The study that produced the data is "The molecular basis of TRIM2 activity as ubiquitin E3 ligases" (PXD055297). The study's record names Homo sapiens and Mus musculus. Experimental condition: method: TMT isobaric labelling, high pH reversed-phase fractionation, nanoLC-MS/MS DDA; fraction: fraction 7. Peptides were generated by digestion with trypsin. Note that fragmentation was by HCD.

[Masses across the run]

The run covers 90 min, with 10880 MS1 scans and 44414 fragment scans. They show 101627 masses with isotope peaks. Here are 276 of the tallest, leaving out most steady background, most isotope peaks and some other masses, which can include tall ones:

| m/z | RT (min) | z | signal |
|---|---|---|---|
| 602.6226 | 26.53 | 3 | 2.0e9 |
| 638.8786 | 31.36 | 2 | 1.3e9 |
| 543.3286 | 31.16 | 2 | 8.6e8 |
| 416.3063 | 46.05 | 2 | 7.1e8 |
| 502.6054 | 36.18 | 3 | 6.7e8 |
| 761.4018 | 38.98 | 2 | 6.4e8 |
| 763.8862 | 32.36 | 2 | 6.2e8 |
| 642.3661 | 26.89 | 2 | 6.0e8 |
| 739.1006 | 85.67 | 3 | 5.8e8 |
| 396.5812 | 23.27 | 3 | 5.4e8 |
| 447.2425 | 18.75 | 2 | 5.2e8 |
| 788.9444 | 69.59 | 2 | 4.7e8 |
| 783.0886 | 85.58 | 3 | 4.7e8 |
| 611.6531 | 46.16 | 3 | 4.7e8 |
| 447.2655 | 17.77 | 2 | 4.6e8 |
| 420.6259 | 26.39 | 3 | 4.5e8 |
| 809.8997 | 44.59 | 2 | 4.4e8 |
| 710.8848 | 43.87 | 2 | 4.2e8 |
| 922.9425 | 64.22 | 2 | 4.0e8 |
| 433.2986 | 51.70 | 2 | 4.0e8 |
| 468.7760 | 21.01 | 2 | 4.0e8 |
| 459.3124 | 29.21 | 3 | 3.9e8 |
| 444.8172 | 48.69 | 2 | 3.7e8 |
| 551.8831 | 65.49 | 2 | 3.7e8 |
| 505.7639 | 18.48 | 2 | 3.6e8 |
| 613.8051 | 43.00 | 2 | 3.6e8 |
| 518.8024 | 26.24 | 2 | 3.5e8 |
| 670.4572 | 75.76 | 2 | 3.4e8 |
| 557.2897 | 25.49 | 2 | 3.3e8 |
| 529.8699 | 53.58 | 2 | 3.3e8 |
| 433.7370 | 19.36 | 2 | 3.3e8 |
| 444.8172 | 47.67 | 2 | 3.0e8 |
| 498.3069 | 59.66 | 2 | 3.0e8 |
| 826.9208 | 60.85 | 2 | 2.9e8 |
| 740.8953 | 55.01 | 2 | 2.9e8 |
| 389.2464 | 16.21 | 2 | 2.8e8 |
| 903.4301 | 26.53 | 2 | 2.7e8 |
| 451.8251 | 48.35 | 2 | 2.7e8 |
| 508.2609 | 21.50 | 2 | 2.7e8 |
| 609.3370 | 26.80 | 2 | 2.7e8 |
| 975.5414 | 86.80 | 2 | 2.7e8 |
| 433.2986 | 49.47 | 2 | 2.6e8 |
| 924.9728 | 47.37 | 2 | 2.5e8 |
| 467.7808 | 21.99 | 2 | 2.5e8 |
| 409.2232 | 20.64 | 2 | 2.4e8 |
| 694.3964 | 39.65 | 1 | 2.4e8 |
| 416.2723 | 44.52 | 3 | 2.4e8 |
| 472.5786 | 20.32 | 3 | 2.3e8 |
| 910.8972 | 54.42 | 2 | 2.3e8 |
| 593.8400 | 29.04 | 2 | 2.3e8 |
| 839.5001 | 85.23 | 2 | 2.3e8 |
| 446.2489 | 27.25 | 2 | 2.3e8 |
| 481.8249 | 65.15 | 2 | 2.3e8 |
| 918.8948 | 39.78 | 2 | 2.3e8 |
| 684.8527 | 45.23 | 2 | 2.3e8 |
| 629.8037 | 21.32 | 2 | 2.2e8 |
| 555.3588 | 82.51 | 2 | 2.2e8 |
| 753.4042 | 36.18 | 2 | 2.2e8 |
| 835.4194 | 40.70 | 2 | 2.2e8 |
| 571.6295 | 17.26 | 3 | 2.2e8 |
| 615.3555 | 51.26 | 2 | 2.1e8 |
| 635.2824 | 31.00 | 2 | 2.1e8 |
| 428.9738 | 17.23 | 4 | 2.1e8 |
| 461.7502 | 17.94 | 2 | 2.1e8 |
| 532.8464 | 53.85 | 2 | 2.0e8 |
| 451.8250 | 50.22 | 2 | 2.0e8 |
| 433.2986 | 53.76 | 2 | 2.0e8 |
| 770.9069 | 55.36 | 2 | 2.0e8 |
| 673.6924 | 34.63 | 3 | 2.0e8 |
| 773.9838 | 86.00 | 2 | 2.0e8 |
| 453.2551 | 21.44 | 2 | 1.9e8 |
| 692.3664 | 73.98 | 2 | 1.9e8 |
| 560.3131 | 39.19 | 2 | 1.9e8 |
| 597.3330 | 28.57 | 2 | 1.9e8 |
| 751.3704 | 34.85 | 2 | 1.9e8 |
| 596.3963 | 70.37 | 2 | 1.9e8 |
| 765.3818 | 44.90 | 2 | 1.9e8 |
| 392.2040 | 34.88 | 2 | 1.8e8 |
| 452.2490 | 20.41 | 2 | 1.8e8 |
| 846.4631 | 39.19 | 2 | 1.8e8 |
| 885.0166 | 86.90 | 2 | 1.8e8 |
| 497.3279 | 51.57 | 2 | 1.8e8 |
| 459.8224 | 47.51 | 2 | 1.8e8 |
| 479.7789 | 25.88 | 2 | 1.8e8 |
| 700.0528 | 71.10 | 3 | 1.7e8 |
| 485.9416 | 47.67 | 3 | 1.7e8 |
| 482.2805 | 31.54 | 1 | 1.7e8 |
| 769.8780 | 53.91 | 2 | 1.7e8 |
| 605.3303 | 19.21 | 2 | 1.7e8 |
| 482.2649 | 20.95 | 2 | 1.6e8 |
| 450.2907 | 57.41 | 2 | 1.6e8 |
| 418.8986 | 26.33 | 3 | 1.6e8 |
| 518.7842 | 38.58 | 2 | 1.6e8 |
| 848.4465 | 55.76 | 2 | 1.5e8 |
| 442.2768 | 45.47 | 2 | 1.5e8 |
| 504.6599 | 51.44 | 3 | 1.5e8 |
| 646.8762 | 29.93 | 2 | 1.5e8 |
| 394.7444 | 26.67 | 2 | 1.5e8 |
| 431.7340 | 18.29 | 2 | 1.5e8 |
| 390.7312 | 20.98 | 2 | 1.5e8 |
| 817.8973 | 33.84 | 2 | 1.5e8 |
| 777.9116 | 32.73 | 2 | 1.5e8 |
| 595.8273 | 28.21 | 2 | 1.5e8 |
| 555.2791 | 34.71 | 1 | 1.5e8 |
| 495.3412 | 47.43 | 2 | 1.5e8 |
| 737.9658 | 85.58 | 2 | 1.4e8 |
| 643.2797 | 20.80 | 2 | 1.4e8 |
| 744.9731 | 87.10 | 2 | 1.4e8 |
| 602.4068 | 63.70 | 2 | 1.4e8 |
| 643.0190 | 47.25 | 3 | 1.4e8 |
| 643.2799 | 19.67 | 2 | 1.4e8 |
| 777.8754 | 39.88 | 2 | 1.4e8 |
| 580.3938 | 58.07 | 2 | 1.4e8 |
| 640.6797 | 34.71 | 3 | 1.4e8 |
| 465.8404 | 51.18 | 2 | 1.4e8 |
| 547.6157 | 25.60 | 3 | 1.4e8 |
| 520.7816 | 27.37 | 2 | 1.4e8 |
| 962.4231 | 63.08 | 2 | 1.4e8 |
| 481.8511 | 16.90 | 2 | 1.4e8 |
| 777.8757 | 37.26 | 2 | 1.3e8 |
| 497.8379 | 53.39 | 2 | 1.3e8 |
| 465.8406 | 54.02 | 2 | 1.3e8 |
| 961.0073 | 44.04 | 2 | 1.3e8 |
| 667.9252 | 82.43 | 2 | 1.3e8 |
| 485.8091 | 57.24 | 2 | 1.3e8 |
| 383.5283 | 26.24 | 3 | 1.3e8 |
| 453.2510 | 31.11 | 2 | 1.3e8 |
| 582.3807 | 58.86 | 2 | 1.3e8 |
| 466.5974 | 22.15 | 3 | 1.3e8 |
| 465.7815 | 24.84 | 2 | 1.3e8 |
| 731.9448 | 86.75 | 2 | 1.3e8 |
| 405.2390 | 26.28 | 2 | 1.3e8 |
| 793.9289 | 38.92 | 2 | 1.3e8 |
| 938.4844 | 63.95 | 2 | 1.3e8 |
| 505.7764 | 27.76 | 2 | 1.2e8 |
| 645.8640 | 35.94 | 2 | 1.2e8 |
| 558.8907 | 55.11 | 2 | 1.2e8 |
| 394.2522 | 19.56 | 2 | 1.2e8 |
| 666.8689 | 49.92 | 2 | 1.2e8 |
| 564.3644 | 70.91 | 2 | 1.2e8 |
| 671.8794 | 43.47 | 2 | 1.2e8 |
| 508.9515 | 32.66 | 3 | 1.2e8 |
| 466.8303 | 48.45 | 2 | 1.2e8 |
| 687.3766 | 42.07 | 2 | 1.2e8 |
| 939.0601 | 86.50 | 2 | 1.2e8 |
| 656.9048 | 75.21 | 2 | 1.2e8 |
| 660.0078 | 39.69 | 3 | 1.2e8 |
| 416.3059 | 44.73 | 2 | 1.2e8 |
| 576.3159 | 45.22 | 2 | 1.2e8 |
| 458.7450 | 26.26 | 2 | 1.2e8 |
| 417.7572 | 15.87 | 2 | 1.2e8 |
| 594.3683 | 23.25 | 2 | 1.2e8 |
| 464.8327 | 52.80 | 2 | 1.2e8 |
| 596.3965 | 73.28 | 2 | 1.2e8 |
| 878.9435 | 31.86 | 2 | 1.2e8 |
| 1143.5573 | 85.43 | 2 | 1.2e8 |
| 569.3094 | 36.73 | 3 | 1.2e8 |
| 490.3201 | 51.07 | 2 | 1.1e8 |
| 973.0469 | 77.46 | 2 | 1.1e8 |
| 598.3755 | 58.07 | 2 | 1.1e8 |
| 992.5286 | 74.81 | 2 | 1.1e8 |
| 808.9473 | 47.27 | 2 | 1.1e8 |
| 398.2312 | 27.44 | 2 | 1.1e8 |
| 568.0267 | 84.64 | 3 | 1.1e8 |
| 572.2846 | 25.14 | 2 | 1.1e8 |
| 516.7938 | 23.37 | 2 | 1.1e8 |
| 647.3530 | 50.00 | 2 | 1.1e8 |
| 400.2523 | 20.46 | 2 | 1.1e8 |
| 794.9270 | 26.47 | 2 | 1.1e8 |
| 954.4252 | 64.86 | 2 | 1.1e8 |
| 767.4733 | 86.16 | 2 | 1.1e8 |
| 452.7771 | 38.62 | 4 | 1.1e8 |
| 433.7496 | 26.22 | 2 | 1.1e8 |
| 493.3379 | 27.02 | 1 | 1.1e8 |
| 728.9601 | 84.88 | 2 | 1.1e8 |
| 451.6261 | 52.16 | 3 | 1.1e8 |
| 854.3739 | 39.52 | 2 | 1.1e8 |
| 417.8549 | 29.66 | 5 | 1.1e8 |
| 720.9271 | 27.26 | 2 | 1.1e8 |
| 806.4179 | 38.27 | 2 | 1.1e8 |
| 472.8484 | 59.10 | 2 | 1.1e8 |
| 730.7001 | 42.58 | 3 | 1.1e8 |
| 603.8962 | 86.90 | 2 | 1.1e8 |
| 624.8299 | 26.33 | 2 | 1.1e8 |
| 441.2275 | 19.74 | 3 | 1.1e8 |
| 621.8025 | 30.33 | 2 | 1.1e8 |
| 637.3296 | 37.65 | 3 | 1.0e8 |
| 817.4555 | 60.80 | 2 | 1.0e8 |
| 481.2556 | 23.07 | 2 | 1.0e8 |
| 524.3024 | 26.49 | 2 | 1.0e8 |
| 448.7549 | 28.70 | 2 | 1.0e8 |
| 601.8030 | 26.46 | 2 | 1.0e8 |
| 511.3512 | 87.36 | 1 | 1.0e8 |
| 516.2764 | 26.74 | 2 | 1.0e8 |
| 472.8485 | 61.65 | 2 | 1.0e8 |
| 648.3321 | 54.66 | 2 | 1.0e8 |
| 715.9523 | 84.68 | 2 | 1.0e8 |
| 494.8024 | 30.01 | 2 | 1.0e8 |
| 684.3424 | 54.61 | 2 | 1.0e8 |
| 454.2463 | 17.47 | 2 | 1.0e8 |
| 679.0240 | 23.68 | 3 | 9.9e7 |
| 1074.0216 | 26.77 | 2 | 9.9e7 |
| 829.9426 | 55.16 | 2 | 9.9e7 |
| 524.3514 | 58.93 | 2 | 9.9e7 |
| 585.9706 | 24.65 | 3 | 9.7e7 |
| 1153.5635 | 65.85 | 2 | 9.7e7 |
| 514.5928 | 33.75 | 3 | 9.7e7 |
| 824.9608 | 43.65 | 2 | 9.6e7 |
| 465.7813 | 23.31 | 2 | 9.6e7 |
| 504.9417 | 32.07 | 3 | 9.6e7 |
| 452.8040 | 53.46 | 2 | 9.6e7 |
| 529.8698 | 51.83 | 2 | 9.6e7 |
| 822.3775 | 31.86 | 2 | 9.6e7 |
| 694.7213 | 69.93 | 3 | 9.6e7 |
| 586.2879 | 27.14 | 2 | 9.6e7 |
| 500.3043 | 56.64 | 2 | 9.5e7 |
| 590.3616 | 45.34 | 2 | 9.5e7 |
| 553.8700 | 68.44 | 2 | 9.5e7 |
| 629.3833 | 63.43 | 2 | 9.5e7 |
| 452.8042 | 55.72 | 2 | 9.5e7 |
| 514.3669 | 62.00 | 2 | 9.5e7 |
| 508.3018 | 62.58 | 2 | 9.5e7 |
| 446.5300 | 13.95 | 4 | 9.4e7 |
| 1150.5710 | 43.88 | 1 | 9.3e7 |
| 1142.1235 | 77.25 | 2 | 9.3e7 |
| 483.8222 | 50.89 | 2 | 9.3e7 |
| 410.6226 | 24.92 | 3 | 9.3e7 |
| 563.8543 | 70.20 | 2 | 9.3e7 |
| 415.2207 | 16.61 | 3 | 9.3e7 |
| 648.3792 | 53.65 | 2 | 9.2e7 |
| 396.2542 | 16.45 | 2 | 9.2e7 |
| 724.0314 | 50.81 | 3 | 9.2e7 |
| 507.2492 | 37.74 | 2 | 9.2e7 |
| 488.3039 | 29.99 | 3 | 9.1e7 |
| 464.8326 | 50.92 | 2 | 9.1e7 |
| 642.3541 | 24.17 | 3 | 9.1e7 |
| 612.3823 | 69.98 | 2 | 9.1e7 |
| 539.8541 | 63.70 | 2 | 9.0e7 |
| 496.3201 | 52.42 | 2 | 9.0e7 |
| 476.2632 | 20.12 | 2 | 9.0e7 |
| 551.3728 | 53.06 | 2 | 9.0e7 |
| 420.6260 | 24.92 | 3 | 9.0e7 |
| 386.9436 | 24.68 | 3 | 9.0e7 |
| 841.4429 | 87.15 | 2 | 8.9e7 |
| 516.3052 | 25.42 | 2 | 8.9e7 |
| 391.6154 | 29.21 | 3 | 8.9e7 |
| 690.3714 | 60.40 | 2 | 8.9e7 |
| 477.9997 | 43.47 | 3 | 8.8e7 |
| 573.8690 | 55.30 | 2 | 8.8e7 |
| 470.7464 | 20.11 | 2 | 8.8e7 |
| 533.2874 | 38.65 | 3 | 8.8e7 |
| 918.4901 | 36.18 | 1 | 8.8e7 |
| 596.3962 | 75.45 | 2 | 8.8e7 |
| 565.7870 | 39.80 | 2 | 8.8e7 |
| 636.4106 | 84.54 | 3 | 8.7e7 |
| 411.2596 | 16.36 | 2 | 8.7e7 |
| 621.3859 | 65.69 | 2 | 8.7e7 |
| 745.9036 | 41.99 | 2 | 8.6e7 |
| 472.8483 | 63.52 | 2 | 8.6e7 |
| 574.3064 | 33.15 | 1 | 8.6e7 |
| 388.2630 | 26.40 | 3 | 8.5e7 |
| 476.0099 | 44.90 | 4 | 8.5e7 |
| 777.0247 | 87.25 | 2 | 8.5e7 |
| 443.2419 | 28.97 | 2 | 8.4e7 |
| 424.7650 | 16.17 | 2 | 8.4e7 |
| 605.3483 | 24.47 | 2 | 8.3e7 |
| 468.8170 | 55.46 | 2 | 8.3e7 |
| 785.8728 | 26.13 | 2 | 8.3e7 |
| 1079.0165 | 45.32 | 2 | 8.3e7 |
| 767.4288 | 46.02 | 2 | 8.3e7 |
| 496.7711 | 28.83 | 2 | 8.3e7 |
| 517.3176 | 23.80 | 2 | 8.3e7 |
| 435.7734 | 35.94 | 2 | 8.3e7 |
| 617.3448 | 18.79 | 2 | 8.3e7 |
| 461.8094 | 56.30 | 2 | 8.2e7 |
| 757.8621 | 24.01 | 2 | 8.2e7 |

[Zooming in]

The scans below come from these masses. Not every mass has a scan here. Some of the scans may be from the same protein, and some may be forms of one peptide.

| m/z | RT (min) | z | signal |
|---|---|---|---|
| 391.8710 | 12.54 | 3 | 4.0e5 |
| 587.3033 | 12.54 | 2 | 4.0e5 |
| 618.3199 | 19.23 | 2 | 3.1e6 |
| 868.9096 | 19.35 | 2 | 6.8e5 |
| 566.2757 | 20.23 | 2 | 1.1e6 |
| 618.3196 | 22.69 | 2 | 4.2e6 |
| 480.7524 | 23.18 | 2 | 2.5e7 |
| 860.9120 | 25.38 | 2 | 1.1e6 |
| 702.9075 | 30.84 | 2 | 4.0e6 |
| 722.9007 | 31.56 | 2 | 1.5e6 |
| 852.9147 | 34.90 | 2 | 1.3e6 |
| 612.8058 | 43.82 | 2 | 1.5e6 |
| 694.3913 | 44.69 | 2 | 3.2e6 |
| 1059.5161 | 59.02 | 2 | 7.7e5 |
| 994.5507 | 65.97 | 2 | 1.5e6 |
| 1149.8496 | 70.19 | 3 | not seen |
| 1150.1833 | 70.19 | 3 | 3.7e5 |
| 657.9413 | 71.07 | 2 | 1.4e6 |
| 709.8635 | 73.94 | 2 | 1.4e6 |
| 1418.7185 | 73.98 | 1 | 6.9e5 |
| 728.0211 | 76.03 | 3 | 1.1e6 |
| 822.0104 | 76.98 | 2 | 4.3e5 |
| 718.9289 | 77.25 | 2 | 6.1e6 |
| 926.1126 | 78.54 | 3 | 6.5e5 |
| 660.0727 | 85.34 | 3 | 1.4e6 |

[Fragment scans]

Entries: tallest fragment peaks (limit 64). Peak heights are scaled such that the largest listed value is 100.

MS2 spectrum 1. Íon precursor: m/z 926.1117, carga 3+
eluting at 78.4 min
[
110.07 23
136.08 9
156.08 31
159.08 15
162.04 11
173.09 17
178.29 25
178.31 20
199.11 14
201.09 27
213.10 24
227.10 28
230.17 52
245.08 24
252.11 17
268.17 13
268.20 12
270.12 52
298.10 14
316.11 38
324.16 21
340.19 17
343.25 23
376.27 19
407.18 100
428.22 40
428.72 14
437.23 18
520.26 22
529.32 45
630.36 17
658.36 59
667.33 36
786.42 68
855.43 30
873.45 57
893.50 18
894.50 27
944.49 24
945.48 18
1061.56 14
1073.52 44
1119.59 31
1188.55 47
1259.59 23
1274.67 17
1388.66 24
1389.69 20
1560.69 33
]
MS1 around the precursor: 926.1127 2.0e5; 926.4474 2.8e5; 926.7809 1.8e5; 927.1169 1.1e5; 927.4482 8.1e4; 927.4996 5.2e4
Hits:
- (tmt)-IGEEQSAEDAEDGPPELLFIHGGH: very strong
Ion assignments: y1 156.08 | y2 213.10 | y3 270.12 | y4 407.18 | y5 520.26 | y6 667.33 | y8 893.50 | y10 1119.59 | b1 343.25 | b3 529.32 | b4 658.36 | b5 786.42 | b6 873.45 | b7 944.49 | b8 1073.52 | b9 1188.55 | b10 1259.59 | b13 1560.69 | y3-H2O 252.11 | b6-H2O 855.43 | parent++ 1388.66 | internal SA 159.08 | internal AE-CO 173.09 | internal PE-CO 199.11 | internal AE 201.09 | internal PE 227.10 | internal ED 245.08 | internal GEE-H2O 298.10 | internal GEE 316.11 | internal PPE 324.16 | internal PEL 340.19 | imm. H 110.07 | cleaved tag 230.17

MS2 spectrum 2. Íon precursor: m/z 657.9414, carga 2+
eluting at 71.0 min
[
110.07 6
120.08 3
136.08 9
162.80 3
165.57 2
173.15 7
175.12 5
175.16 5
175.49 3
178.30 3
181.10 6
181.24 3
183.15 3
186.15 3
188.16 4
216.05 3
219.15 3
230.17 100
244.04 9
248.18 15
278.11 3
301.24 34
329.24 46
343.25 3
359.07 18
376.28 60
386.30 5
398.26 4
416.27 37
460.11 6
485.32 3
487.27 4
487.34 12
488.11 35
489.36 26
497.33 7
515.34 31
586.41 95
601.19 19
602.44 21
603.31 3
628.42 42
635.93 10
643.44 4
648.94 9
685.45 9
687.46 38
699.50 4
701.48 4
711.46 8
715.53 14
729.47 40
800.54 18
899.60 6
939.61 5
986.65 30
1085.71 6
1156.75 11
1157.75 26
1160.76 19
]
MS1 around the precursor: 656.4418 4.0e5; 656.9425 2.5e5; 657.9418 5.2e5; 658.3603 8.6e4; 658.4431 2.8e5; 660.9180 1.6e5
Hits:
- (tmt)-VSVLTPLK(tmt): very strong
Ion assignments: y1 376.28 | y2 489.36 | y3 586.41 | y4 687.46 | y5 800.54 | y7 986.65 | b1 329.24 | b2 416.27 | b3 515.34 | b4 628.42 | b5 729.47 | b7 939.61 | b2-H2O 398.26 | b3-H2O 497.33 | b5-H2O 711.46 | a1 301.24 | a3 487.34 | a5 701.48 | parent-H2O++ 648.94 | cleaved tag 230.17

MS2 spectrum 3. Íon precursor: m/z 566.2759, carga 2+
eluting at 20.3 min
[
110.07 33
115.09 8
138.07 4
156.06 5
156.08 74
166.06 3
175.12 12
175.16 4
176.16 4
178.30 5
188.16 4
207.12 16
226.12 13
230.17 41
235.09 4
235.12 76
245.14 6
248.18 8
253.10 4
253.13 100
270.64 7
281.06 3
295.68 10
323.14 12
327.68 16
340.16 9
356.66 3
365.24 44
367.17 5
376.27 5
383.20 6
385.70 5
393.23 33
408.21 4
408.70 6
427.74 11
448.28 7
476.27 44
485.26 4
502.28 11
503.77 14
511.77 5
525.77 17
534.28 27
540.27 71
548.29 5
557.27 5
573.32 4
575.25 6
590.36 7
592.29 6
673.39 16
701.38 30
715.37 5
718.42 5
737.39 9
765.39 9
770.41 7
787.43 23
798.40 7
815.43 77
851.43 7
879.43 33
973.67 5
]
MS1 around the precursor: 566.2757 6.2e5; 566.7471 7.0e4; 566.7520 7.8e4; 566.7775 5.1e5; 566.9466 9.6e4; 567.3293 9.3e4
Hits:
- (tmt)-YM(ox)PQNPH: very strong
Ion assignments: y1 156.08 | y2 253.13 | y3 367.17 | y5 592.29 | b1 393.23 | b2 540.27 | b4 765.39 | b5 879.43 | y1-H2O 138.07 | y2-H2O 235.12 | y5-NH3 575.25 | b2-CH4SO 476.27 | b3-CH4SO 573.32 | b4-CH4SO 701.38 | b5-CH4SO 815.43 | a1 365.24 | a4 737.39 | a5 851.43 | parent-CH4SO++ 534.28 | parent-H2O++ 557.27 | internal PQN 340.16 | imm. H 110.07 | cleaved tag 230.17

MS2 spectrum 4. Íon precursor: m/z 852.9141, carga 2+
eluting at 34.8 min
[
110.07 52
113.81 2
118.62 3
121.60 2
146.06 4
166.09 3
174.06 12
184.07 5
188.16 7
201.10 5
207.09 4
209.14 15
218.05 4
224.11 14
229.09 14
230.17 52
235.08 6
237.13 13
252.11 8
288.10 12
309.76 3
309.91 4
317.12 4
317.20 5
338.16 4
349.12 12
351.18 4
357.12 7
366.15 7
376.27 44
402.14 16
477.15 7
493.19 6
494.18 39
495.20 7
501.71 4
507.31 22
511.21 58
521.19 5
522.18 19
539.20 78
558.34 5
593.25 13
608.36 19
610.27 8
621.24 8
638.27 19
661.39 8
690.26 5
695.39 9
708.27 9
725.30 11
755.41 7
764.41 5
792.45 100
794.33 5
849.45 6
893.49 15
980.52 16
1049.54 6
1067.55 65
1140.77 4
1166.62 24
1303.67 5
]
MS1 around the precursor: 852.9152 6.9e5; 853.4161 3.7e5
Hits:
- (ac)-MNNHVSSTPSTMK(tmt): very strong
Ion assignments: y1 376.27 | y2 507.31 | y3 608.36 | y4 695.39 | y5 792.45 | y6 893.49 | y7 980.52 | y8 1067.55 | y9 1166.62 | y10 1303.67 | b1 174.06 | b2 288.10 | b3 402.14 | b4 539.20 | b5 638.27 | b6 725.30 | y8-H2O 1049.54 | b4-H2O 521.19 | b4-NH3 522.18 | b5-NH3 621.24 | b6-NH3 708.27 | b7-H2O 794.33 | a1 146.06 | a4 511.21 | a5 610.27 | internal NN-CO 201.10 | internal HV-CO 209.14 | internal NH-CO 224.11 | internal NN 229.09 | internal HV 237.13 | internal NH 252.11 | internal NHV 351.18 | internal NNH 366.15 | imm. H 110.07 | cleaved tag 230.17

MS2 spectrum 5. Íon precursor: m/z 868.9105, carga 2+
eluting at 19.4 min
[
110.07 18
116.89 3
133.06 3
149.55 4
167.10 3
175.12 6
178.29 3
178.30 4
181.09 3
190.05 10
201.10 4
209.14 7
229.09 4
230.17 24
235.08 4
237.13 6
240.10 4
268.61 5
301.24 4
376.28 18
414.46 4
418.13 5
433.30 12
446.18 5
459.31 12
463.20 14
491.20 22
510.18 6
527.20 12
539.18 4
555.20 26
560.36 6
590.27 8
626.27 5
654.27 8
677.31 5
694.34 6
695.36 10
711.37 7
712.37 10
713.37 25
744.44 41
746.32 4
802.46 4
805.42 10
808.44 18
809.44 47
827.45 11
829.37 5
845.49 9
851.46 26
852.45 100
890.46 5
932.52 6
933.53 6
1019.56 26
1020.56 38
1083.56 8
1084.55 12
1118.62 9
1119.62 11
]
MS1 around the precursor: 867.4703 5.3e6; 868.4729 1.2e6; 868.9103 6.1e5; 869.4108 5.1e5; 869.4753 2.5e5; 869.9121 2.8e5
Hits:
- (ac)-M(ox)NNHVSSTPSTM(ox)K(tmt): strong
Ion assignments: y1 376.28 | y5 808.44 | y8 1083.56 | b1 190.05 | b3 418.13 | b4 555.20 | b5 654.27 | y2-CH4SO 459.31 | y3-CH4SO 560.36 | y5-CH4SO 744.44 | y6-CH4SO 845.49 | y8-CH4SO 1019.56 | y9-CH4SO 1118.62 | b2-CH4SO 240.10 | b4-CH4SO 491.20 | b5-CH4SO 590.27 | a4 527.20 | a5 626.27 | imm. H 110.07 | cleaved tag 230.17 | y9-CH4SO isotope 1119.62

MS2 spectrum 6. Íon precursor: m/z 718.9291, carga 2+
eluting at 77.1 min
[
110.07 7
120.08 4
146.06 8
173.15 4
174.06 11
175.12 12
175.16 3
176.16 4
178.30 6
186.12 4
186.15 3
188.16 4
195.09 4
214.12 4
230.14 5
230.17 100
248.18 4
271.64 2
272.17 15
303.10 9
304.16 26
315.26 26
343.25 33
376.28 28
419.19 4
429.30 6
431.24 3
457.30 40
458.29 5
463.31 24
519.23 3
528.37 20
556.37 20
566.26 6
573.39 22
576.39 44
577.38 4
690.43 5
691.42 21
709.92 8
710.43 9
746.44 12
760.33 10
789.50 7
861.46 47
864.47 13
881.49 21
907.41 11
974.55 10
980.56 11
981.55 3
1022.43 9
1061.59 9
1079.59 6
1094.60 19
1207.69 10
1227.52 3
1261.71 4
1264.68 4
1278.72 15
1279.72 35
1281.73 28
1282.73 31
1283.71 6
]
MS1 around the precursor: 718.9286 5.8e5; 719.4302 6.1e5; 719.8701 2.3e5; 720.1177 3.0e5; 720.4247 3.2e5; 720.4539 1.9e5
Hits:
- (tmt)-LNVW(kyn)DLSK(tmt): strong
Ion assignments: y1 376.28 | y2 463.31 | y3 576.39 | y4 691.42 | y5 881.49 | y6 980.56 | y7 1094.60 | b1 343.25 | b2 457.30 | b3 556.37 | b4 746.44 | b5 861.46 | b6 974.55 | b7 1061.59 | y5-NH3 864.47 | a1 315.26 | a2 429.30 | a3 528.37 | parent-H2O++ 709.92 | internal NV-CO 186.12 | internal NV 214.12 | internal W(kyn)DL 419.19 | cleaved tag 230.17 | parent-H2O++ isotope 710.43

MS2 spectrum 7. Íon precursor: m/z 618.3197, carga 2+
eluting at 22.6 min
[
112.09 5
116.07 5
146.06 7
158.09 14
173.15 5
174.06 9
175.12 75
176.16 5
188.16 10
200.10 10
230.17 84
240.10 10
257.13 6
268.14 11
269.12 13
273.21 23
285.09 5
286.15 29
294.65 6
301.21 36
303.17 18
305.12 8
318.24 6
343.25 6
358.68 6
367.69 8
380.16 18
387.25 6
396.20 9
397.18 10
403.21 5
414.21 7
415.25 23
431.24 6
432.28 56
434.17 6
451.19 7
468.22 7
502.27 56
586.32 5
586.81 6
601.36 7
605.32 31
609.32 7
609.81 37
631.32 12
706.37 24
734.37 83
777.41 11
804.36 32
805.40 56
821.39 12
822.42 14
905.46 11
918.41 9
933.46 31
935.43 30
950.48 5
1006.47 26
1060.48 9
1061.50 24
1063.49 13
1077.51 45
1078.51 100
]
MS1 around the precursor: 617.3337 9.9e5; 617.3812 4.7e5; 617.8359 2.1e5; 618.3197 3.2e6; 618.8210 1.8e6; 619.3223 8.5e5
Hits:
- (tmt)-ANW(kyn)EAQQR: strong
Ion assignments: y1 175.12 | y3 431.24 | y4 502.27 | y5 631.32 | y6 821.39 | y7 935.43 | y7++ 468.22 | b1 301.21 | b2 415.25 | b3 605.32 | b4 734.37 | b5 805.40 | b6 933.46 | y1-NH3 158.09 | y2-NH3 286.15 | y3-NH3 414.21 | y6-NH3 804.36 | y7-NH3 918.41 | a1 273.21 | a2 387.25 | a4 706.37 | a5 777.41 | a6 905.46 | parent-H2O++ 609.32 | parent-NH3++ 609.81 | internal AQ 200.10 | internal QQ 257.13 | internal NW(kyn) 305.12 | internal NW(kyn)E 434.17 | imm. R-NH3 112.09 | cleaved tag 230.17

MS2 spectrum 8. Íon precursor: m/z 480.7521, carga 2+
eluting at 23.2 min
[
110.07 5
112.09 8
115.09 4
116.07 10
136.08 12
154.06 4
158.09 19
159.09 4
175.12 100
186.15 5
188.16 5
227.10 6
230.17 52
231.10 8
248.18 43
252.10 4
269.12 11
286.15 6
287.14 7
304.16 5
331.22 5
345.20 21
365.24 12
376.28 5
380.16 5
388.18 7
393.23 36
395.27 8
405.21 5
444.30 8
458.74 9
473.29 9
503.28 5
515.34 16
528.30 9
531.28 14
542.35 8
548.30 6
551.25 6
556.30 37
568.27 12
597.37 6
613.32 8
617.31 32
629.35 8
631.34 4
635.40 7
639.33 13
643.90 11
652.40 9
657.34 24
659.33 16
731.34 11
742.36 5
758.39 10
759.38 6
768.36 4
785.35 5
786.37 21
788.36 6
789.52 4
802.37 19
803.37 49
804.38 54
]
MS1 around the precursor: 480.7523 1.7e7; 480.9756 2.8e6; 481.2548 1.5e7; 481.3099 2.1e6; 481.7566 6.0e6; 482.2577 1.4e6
Hits: none found

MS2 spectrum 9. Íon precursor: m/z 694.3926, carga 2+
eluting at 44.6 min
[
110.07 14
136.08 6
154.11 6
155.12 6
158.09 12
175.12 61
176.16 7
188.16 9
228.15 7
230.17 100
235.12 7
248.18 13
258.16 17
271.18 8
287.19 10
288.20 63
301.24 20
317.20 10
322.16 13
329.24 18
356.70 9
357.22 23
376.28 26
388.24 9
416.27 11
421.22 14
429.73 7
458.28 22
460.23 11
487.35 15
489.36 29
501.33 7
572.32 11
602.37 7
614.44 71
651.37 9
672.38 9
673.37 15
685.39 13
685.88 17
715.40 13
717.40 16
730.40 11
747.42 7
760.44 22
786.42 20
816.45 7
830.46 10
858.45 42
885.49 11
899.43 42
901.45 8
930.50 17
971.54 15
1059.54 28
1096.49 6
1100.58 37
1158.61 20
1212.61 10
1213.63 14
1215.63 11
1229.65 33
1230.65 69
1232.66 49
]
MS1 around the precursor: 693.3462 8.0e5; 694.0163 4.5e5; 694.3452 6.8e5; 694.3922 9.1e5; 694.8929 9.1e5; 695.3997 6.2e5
Hits:
- (tmt)-VENTGQLEIR: very strong
Ion assignments: y1 175.12 | y2 288.20 | y6 715.40 | y7 816.45 | y8 930.50 | y9 1059.54 | b1 329.24 | b2 458.28 | b3 572.32 | b4 673.37 | b5 730.40 | b6 858.45 | b7 971.54 | b8 1100.58 | y1-NH3 158.09 | y2-NH3 271.18 | a1 301.24 | a6 830.46 | parent-H2O++ 685.39 | parent-NH3++ 685.88 | cleaved tag 230.17

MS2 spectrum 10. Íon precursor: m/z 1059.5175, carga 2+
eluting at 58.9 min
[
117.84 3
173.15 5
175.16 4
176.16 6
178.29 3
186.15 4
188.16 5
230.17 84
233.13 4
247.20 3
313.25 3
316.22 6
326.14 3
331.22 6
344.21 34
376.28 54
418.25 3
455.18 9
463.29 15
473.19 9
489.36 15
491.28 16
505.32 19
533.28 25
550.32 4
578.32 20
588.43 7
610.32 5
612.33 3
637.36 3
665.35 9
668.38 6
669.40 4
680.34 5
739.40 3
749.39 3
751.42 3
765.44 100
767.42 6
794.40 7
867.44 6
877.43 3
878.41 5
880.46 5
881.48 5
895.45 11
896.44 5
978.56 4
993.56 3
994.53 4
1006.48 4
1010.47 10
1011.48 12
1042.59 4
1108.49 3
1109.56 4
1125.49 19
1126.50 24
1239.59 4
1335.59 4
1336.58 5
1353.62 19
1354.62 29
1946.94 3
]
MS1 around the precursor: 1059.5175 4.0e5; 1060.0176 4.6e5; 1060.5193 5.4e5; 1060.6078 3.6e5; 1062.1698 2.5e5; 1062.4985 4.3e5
Hits:
- (tmt)-NFSSTEDDIDPYEK(tmt): very strong
Ion assignments: y1 376.28 | y2 505.32 | y3 668.38 | y4 765.44 | y5 880.46 | y6 993.56 | b1 344.21 | b2 491.28 | b3 578.32 | b4 665.35 | b6 895.45 | b7 1010.47 | b8 1125.49 | b10 1353.62 | b6-H2O 877.43 | b6-NH3 878.41 | b10-H2O 1335.59 | b10-NH3 1336.58 | a1 316.22 | a2 463.29 | a3 550.32 | a6 867.44 | internal EDDI 473.19 | cleaved tag 230.17 | b7 isotope 1011.48 | b8 isotope 1126.50 | b10 isotope 1354.62

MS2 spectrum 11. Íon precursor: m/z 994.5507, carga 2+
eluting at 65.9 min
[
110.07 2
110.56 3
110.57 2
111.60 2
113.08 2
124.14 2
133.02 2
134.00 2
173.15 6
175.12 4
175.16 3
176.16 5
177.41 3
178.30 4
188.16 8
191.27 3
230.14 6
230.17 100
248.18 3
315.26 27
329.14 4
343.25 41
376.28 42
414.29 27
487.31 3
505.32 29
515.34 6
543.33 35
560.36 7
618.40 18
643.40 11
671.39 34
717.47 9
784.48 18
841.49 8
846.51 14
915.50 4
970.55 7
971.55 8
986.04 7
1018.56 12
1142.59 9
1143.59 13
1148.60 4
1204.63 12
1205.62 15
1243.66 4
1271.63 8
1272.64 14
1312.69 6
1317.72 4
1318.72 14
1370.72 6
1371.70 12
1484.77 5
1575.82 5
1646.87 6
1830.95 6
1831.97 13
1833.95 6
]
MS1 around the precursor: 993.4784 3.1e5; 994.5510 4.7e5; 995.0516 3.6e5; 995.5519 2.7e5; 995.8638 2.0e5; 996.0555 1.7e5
Hits:
- (tmt)-IAEQLGEGDEVIEK(tmt): very strong
Ion assignments: y1 376.28 | y2 505.32 | y3 618.40 | y4 717.47 | y5 846.51 | y7 1018.56 | y9 1204.63 | y10 1317.72 | b1 343.25 | b2 414.29 | b3 543.33 | b4 671.39 | b5 784.48 | b7 970.55 | b9 1142.59 | b10 1271.63 | y2-H2O 487.31 | a1 315.26 | a3 515.34 | a4 643.40 | parent-NH3++ 986.04 | internal AEQ 329.14 | cleaved tag 230.17 | b7 isotope 971.55

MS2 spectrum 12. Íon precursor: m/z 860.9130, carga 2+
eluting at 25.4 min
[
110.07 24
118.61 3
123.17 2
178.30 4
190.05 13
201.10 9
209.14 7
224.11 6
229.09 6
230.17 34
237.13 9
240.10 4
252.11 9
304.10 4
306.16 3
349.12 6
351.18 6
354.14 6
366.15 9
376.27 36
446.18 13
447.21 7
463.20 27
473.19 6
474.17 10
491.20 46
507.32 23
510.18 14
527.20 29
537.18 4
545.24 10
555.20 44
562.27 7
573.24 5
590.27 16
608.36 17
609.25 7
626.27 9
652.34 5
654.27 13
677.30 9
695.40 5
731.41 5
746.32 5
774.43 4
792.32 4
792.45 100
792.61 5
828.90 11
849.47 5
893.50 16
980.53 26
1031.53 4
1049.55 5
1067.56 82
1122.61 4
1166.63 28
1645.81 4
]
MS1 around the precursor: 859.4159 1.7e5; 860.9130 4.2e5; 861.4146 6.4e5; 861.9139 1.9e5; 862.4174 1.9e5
Relative to scan 5, this peptide measures about 15.99 Da lighter. Shared peaks include that scan's b1, b4, b5 and y1. Moved by the same mass: that scan's y5 to 792.45, y8 to 1067.56.
Hits:
- (ac)-M(ox)NNHVSSTPSTMK(tmt): very strong
Ion assignments: y1 376.27 | y2 507.32 | y3 608.36 | y4 695.40 | y5 792.45 | y6 893.50 | y7 980.53 | y8 1067.56 | y9 1166.63 | y10++ 652.34 | b1 190.05 | b2 304.10 | b4 555.20 | b5 654.27 | y5-H2O 774.43 | y8-H2O 1049.55 | b2-CH4SO 240.10 | b3-CH4SO 354.14 | b4-CH4SO 491.20 | b4-H2O 537.18 | b5-CH4SO 590.27 | b6-CH4SO 677.30 | a4 527.20 | a5 626.27 | internal NN-CO 201.10 | internal HV-CO 209.14 | internal NH-CO 224.11 | internal NN 229.09 | internal HV 237.13 | internal NH 252.11 | internal NHV 351.18 | internal NNH 366.15 | imm. H 110.07 | cleaved tag 230.17

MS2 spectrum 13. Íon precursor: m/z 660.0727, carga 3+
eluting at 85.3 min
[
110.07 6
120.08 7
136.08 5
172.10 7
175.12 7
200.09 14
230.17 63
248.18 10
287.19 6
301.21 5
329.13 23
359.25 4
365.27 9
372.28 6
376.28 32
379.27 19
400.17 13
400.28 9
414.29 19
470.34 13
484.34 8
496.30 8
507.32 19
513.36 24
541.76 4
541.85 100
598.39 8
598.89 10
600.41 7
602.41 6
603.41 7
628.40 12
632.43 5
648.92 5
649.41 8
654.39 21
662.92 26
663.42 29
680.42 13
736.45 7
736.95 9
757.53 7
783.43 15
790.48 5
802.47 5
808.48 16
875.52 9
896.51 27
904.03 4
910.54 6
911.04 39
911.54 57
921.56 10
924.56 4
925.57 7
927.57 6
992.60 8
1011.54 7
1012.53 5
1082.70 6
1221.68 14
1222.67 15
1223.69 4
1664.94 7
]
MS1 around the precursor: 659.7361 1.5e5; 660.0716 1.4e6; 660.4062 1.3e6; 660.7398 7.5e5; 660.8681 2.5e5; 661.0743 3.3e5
Hits:
- (tmt)-GLK(tmt)PLDIEFMK(tmt): very strong
Ion assignments: y1 376.28 | y2 507.32 | y3 654.39 | y4 783.43 | y5 896.51 | y6 1011.54 | y8 1221.68 | b1 287.19 | b2 400.28 | b3 757.53 | b3++ 379.27 | b5++ 484.34 | b6 1082.70 | b6++ 541.85 | b7++ 598.39 | b8++ 662.92 | b9++ 736.45 | y1-NH3 359.25 | a2 372.28 | imm. F 120.08 | cleaved tag 230.17 | b7++ isotope 598.89 | b8++ isotope 663.42 | b9++ isotope 736.95 | y8 isotope 1222.67

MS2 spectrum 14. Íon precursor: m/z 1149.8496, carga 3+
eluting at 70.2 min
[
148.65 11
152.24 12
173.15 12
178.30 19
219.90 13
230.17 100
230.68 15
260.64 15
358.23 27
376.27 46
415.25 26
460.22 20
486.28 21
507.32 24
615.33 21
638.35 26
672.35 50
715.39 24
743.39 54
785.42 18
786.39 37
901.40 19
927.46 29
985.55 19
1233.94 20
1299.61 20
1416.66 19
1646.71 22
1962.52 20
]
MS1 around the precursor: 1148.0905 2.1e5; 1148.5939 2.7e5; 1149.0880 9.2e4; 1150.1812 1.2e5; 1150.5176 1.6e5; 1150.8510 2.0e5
Hits:
- (tmt)-QGAEGAPSPNYDDDDDERADDSLFMMK(tmt): very strong
Ion assignments: y1 376.27 | y2 507.32 | y3 638.35 | y4 785.42 | y6 985.55 | y11++ 786.39 | y13++ 901.40 | b1 358.23 | b2 415.25 | b3 486.28 | b4 615.33 | b5 672.35 | b6 743.39 | b8 927.46 | b12 1416.66 | b14 1646.71 | a6 715.39 | cleaved tag 230.17

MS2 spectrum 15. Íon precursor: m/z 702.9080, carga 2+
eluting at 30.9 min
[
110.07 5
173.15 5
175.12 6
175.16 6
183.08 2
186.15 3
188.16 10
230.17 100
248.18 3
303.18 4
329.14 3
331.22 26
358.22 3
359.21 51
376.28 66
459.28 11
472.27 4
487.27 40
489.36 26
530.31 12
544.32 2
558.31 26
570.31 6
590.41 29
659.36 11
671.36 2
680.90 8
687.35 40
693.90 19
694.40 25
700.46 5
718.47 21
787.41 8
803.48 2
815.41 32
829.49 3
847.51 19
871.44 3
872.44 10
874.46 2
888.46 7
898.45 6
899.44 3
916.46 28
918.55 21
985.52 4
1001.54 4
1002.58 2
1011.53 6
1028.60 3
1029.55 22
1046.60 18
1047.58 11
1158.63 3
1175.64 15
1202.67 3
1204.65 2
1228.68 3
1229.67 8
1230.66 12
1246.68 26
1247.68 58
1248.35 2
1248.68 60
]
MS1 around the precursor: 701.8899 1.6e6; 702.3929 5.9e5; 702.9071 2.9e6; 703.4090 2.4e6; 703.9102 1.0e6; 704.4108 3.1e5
Hits:
- (tmt)-EQAEQTLK(tmt): very strong
Ion assignments: y1 376.28 | y2 489.36 | y3 590.41 | y4 718.47 | y5 847.51 | y6 918.55 | y7 1046.60 | b1 359.21 | b2 487.27 | b3 558.31 | b4 687.35 | b5 815.41 | b6 916.46 | y4-H2O 700.46 | y5-H2O 829.49 | y7-H2O 1028.60 | b6-H2O 898.45 | b6-NH3 899.44 | b7-H2O 1011.53 | a1 331.22 | a2 459.28 | a3 530.31 | a4 659.36 | a5 787.41 | a6 888.46 | parent-H2O++ 693.90 | parent-NH3++ 694.40 | internal QAE 329.14 | cleaved tag 230.17

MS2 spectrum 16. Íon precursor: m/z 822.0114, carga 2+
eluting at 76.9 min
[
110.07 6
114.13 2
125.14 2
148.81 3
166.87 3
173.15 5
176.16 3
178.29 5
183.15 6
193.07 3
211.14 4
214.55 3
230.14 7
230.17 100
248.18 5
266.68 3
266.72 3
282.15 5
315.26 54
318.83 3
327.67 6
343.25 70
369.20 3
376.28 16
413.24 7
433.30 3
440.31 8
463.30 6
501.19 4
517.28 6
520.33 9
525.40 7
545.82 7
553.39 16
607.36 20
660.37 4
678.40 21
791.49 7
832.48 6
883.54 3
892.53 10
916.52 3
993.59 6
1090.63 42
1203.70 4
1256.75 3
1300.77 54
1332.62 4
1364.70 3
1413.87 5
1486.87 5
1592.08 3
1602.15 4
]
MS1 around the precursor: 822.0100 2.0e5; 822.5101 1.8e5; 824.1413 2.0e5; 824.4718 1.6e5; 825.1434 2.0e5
Hits:
- (tmt)-IPLPTTLASGSK(tmt): very strong
Ion assignments: y1 376.28 | y2 463.30 | y3 520.33 | y4 607.36 | y5 678.40 | y6 791.49 | y7 892.53 | y8 993.59 | y9 1090.63 | y9++ 545.82 | y10 1203.70 | y11 1300.77 | b1 343.25 | b2 440.31 | b3 553.39 | a1 315.26 | a3 525.40 | internal PL-CO 183.15 | internal PL 211.14 | internal LPTT 413.24 | cleaved tag 230.17

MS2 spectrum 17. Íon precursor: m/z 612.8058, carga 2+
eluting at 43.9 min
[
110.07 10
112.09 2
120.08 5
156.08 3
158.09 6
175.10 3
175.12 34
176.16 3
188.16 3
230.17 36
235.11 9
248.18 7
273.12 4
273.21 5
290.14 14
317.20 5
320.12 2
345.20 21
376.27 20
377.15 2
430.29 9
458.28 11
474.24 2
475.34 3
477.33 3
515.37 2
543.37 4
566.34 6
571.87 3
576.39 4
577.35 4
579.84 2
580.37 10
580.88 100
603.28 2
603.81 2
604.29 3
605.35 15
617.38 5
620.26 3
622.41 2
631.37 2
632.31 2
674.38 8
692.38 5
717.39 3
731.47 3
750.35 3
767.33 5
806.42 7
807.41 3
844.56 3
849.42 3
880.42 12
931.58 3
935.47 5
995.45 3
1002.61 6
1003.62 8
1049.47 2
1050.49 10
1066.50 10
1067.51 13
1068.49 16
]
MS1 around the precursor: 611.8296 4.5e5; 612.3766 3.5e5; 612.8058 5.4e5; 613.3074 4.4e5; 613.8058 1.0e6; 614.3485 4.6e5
Hits:
- (tmt)-DIFSNEDR: very strong
Ion assignments: y1 175.12 | y2 290.14 | y5 620.26 | y6 767.33 | y7 880.42 | b1 345.20 | b2 458.28 | b3 605.35 | b4 692.38 | b5 806.42 | b6 935.47 | b7 1050.49 | y1-NH3 158.09 | y2-NH3 273.12 | b4-H2O 674.38 | a1 317.20 | a2 430.29 | a3 577.35 | parent-H2O++ 603.81 | parent-NH3++ 604.29 | imm. R-NH3 112.09 | imm. F 120.08 | cleaved tag 230.17

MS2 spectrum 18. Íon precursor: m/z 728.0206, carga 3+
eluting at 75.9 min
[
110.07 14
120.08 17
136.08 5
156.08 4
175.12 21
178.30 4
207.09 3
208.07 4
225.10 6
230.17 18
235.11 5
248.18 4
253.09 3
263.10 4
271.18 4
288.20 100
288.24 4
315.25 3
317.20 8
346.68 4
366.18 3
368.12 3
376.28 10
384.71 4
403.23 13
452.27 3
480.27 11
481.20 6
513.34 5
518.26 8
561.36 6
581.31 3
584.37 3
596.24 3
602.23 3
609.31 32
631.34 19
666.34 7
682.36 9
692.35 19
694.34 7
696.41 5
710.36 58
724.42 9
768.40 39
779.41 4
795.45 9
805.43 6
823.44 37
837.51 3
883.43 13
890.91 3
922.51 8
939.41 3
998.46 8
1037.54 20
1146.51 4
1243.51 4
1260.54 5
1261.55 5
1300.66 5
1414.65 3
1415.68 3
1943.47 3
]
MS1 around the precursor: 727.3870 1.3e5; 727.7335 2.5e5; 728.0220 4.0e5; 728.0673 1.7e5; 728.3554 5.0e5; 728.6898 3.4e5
Hits:
- (tmt)-SYETLVDFDN(deam)HLDDIR: very strong
Ion assignments: y1 175.12 | y2 288.20 | y3 403.23 | y4 518.26 | y5 631.34 | y6 768.40 | y6++ 384.71 | y7 883.43 | y8 998.46 | y10 1260.54 | b1 317.20 | b2 480.27 | b3 609.31 | b4 710.36 | b5 823.44 | b6 922.51 | b7 1037.54 | b10 1414.65 | y2-NH3 271.18 | y10-NH3 1243.51 | b4-H2O 692.35 | b5-H2O 805.43 | b14-NH3++ 939.41 | a2 452.27 | a3 581.31 | a4 682.36 | a5 795.45 | internal N(deam)H-CO 225.10 | internal DF-CO 235.11 | internal N(deam)H 253.09 | internal DF 263.10 | internal N(deam)HL 366.18 | internal DN(deam)H 368.12 | internal DN(deam)HL 481.20 | imm. H 110.07 | imm. F 120.08 | imm. Y 136.08 | cleaved tag 230.17

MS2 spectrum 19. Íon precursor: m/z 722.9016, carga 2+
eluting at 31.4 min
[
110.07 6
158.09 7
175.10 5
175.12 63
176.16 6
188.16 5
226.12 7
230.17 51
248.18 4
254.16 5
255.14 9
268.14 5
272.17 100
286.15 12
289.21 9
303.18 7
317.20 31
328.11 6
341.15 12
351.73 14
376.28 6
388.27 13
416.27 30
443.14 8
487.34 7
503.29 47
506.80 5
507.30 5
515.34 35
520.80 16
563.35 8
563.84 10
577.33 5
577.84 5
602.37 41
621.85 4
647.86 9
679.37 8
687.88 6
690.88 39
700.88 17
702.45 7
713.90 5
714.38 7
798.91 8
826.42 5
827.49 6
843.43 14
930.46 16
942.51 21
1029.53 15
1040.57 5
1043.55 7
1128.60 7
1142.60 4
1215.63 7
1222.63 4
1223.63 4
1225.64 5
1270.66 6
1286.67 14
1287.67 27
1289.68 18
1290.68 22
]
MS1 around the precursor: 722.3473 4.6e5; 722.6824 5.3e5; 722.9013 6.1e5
Hits:
- (tmt)-SVVSPQDTVQR: very strong
Ion assignments: y1 175.12 | y2 303.18 | y4 503.29 | y7 843.43 | y8 930.46 | y9 1029.53 | y10 1128.60 | b1 317.20 | b2 416.27 | b3 515.34 | b4 602.37 | b6 827.49 | b7 942.51 | b8 1043.55 | y1-NH3 158.09 | y2-NH3 286.15 | a1 289.21 | a2 388.27 | a3 487.34 | parent-H2O++ 713.90 | parent-NH3++ 714.38 | internal PQ 226.12 | internal PQD 341.15 | cleaved tag 230.17

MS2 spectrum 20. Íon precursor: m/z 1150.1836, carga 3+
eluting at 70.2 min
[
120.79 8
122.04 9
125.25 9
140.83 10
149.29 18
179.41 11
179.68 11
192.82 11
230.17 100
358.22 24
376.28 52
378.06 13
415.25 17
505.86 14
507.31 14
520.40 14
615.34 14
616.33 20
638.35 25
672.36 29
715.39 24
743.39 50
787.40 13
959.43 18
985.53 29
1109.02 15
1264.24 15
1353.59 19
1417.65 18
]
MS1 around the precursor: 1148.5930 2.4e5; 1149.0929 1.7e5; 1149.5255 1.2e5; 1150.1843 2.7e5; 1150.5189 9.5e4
Hits:
- (tmt)-QGAEGAPSPNYDDDDDERADDSLFMMK(tmt) picked at isotope +1: strong
Ion assignments: y1 376.28 | y2 507.31 | y3 638.35 | y6 985.53 | b1 358.22 | b2 415.25 | b4 615.34 | b5 672.36 | b6 743.39 | a6 715.39 | cleaved tag 230.17

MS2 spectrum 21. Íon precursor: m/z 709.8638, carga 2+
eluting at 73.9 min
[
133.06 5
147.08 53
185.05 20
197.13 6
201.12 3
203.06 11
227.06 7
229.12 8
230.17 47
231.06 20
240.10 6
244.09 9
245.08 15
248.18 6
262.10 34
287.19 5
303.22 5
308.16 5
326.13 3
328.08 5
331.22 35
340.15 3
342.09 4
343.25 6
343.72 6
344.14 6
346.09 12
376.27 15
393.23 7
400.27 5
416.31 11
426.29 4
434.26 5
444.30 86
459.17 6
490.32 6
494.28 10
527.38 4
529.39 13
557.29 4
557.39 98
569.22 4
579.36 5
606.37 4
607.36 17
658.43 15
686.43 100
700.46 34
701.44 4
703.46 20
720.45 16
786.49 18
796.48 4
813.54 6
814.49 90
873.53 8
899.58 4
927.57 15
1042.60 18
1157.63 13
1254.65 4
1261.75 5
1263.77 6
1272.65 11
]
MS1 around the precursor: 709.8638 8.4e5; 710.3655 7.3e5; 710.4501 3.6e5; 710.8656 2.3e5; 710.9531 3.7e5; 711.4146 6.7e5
Hits:
- (tmt)-TLLEQLDDDQ: very strong
Ion assignments: y1 147.08 | y2 262.10 | b1 331.22 | b2 444.30 | b3 557.39 | b4 686.43 | b5 814.49 | b6 927.57 | b7 1042.60 | b8 1157.63 | b9 1272.65 | y2-H2O 244.09 | y2-NH3 245.08 | b2-H2O 426.29 | b5-H2O 796.48 | b9-H2O 1254.65 | a1 303.22 | a2 416.31 | a3 529.39 | a4 658.43 | a5 786.49 | a6 899.58 | internal LD-CO 201.12 | internal DD-CO 203.06 | internal LD 229.12 | internal DD 231.06 | internal LDD 344.14 | internal DDD 346.09 | internal LDDD 459.17 | cleaved tag 230.17

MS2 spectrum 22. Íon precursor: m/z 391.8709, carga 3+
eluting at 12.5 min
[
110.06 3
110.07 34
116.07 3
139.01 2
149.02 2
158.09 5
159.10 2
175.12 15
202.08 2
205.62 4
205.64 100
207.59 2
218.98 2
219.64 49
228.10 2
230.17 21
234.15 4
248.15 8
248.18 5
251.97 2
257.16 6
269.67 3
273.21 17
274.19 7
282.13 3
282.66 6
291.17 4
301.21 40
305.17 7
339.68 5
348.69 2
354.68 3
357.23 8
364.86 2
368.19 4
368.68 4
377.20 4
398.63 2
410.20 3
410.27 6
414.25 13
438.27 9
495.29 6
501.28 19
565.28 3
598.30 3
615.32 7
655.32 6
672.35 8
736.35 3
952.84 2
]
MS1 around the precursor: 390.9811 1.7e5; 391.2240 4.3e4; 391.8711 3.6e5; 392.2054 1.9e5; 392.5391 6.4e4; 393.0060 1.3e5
Hits:
- (tmt)-AHGNSGM(ox)VR: very strong
Ion assignments: y1 175.12 | y2 274.19 | y5 565.28 | y7 736.35 | b1 301.21 | b2 438.27 | b2++ 219.64 | b3 495.29 | b3++ 248.15 | b4++ 305.17 | b5++ 348.69 | b6++ 377.20 | y1-NH3 158.09 | y2-NH3 257.16 | y3-CH4SO 357.23 | y4-CH4SO 414.25 | y5-CH4SO 501.28 | y6-CH4SO 615.32 | b5-H2O++ 339.68 | b6-H2O++ 368.19 | b6-NH3++ 368.68 | a1 273.21 | a2 410.27 | internal NS 202.08 | imm. H 110.07 | cleaved tag 230.17

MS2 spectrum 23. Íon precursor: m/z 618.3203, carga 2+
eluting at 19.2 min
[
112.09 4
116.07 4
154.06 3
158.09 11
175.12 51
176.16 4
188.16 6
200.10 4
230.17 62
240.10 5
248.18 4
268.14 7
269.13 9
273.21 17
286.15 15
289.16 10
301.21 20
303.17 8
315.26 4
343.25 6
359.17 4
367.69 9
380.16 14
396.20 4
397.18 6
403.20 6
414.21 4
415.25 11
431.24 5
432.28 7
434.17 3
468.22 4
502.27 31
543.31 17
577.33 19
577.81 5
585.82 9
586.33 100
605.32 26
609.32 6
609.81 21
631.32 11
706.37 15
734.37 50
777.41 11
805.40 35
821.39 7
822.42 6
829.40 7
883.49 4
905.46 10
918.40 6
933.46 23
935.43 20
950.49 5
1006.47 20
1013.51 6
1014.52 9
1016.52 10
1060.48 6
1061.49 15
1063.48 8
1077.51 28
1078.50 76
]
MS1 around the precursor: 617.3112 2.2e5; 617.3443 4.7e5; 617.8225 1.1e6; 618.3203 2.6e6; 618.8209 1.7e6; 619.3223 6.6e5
The same precursor as scan 7, but 3 min earlier. Shared peaks include that scan's b6, y1, y3, y4, y5, y6, y7 and y7++.
Hits:
- (tmt)-ANW(kyn)EAQQR: strong
Ion assignments: y1 175.12 | y2 303.17 | y3 431.24 | y4 502.27 | y5 631.32 | y6 821.39 | y7 935.43 | y7++ 468.22 | b1 301.21 | b2 415.25 | b3 605.32 | b4 734.37 | b5 805.40 | b6 933.46 | y1-NH3 158.09 | y2-NH3 286.15 | y3-NH3 414.21 | y7-NH3 918.40 | a1 273.21 | a3 577.33 | a4 706.37 | a5 777.41 | a6 905.46 | parent-H2O++ 609.32 | internal AQ 200.10 | internal NW(kyn)E 434.17 | imm. R-NH3 112.09 | cleaved tag 230.17

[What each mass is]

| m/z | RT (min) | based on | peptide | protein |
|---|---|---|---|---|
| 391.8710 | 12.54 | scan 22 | (tmt)-AHGNSGM(ox)VR | Rpl35a |
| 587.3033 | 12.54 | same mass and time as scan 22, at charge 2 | (tmt)-AHGNSGM(ox)VR | Rpl35a |
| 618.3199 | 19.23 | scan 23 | (tmt)-ANW(kyn)EAQQR | Septin7 |
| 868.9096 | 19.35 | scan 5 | (ac)-M(ox)NNHVSSTPSTM(ox)K(tmt) | Acsl3 |
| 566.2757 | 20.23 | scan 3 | (tmt)-YM(ox)PQNPH | Rbbp7 |
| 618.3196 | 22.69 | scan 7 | (tmt)-ANW(kyn)EAQQR | Septin7 |
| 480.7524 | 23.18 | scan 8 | unlabelled | - |
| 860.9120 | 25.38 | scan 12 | (ac)-M(ox)NNHVSSTPSTMK(tmt) | Acsl3 |
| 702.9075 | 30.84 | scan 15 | (tmt)-EQAEQTLK(tmt) | Dach1 |
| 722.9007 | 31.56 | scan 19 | (tmt)-SVVSPQDTVQR | Pmm1 |
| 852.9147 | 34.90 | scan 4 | (ac)-MNNHVSSTPSTMK(tmt) | Acsl3 |
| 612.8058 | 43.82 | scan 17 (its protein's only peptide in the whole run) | (tmt)-DIFSNEDR | Slc24a3 (rests on one peptide) |
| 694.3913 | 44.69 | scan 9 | (tmt)-VENTGQLEIR | Tmem131 |
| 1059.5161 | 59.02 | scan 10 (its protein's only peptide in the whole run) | (tmt)-NFSSTEDDIDPYEK(tmt) | Arid4a (rests on one peptide) |
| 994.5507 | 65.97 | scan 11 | (tmt)-IAEQLGEGDEVIEK(tmt) | Pmm1 |
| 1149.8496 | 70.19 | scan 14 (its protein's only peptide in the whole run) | (tmt)-QGAEGAPSPNYDDDDDERADDSLFMMK(tmt) | Cbl (rests on one peptide) |
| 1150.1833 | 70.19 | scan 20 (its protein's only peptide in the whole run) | (tmt)-QGAEGAPSPNYDDDDDERADDSLFMMK(tmt) picked at isotope +1 | Cbl (rests on one peptide) |
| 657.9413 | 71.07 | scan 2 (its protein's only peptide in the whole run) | (tmt)-VSVLTPLK(tmt) | Tmem47 (rests on one peptide) |
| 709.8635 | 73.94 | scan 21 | (tmt)-TLLEQLDDDQ | Prpf40a |
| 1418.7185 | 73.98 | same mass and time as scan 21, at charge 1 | (tmt)-TLLEQLDDDQ | Prpf40a |
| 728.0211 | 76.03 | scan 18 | (tmt)-SYETLVDFDN(deam)HLDDIR | Emc8 |
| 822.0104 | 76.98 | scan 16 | (tmt)-IPLPTTLASGSK(tmt) | Tmem131 |
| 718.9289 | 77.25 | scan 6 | (tmt)-LNVW(kyn)DLSK(tmt) | Rbbp7 (or a close relative) |
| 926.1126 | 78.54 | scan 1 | (tmt)-IGEEQSAEDAEDGPPELLFIHGGH | Rbbp7 |
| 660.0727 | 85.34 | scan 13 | (tmt)-GLK(tmt)PLDIEFMK(tmt) | Septin7 |

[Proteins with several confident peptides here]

- Scans 1, 3 and 6: 3 peptides of Histone-binding protein RBBP7 (Rbbp7, Q60973). These scans cover residues 131-137 and 341-372 of its 425 residues. 1 of the peptides could also come from a close relative.
- Scans 7, 13 and 23: 2 peptides of Septin-7 (Septin7, O55131). These scans cover residues 170-180 and 408-415 of its 436 residues.
- Scans 9 and 16: 2 peptides of Transmembrane protein 131 (Tmem131, O70472). These scans cover residues 1019-1028 and 1502-1513 of its 1877 residues.
- Scans 11 and 19: 2 peptides of Phosphomannomutase 1 (Pmm1, O35621). These scans cover residues 59-72 and 239-249 of its 262 residues.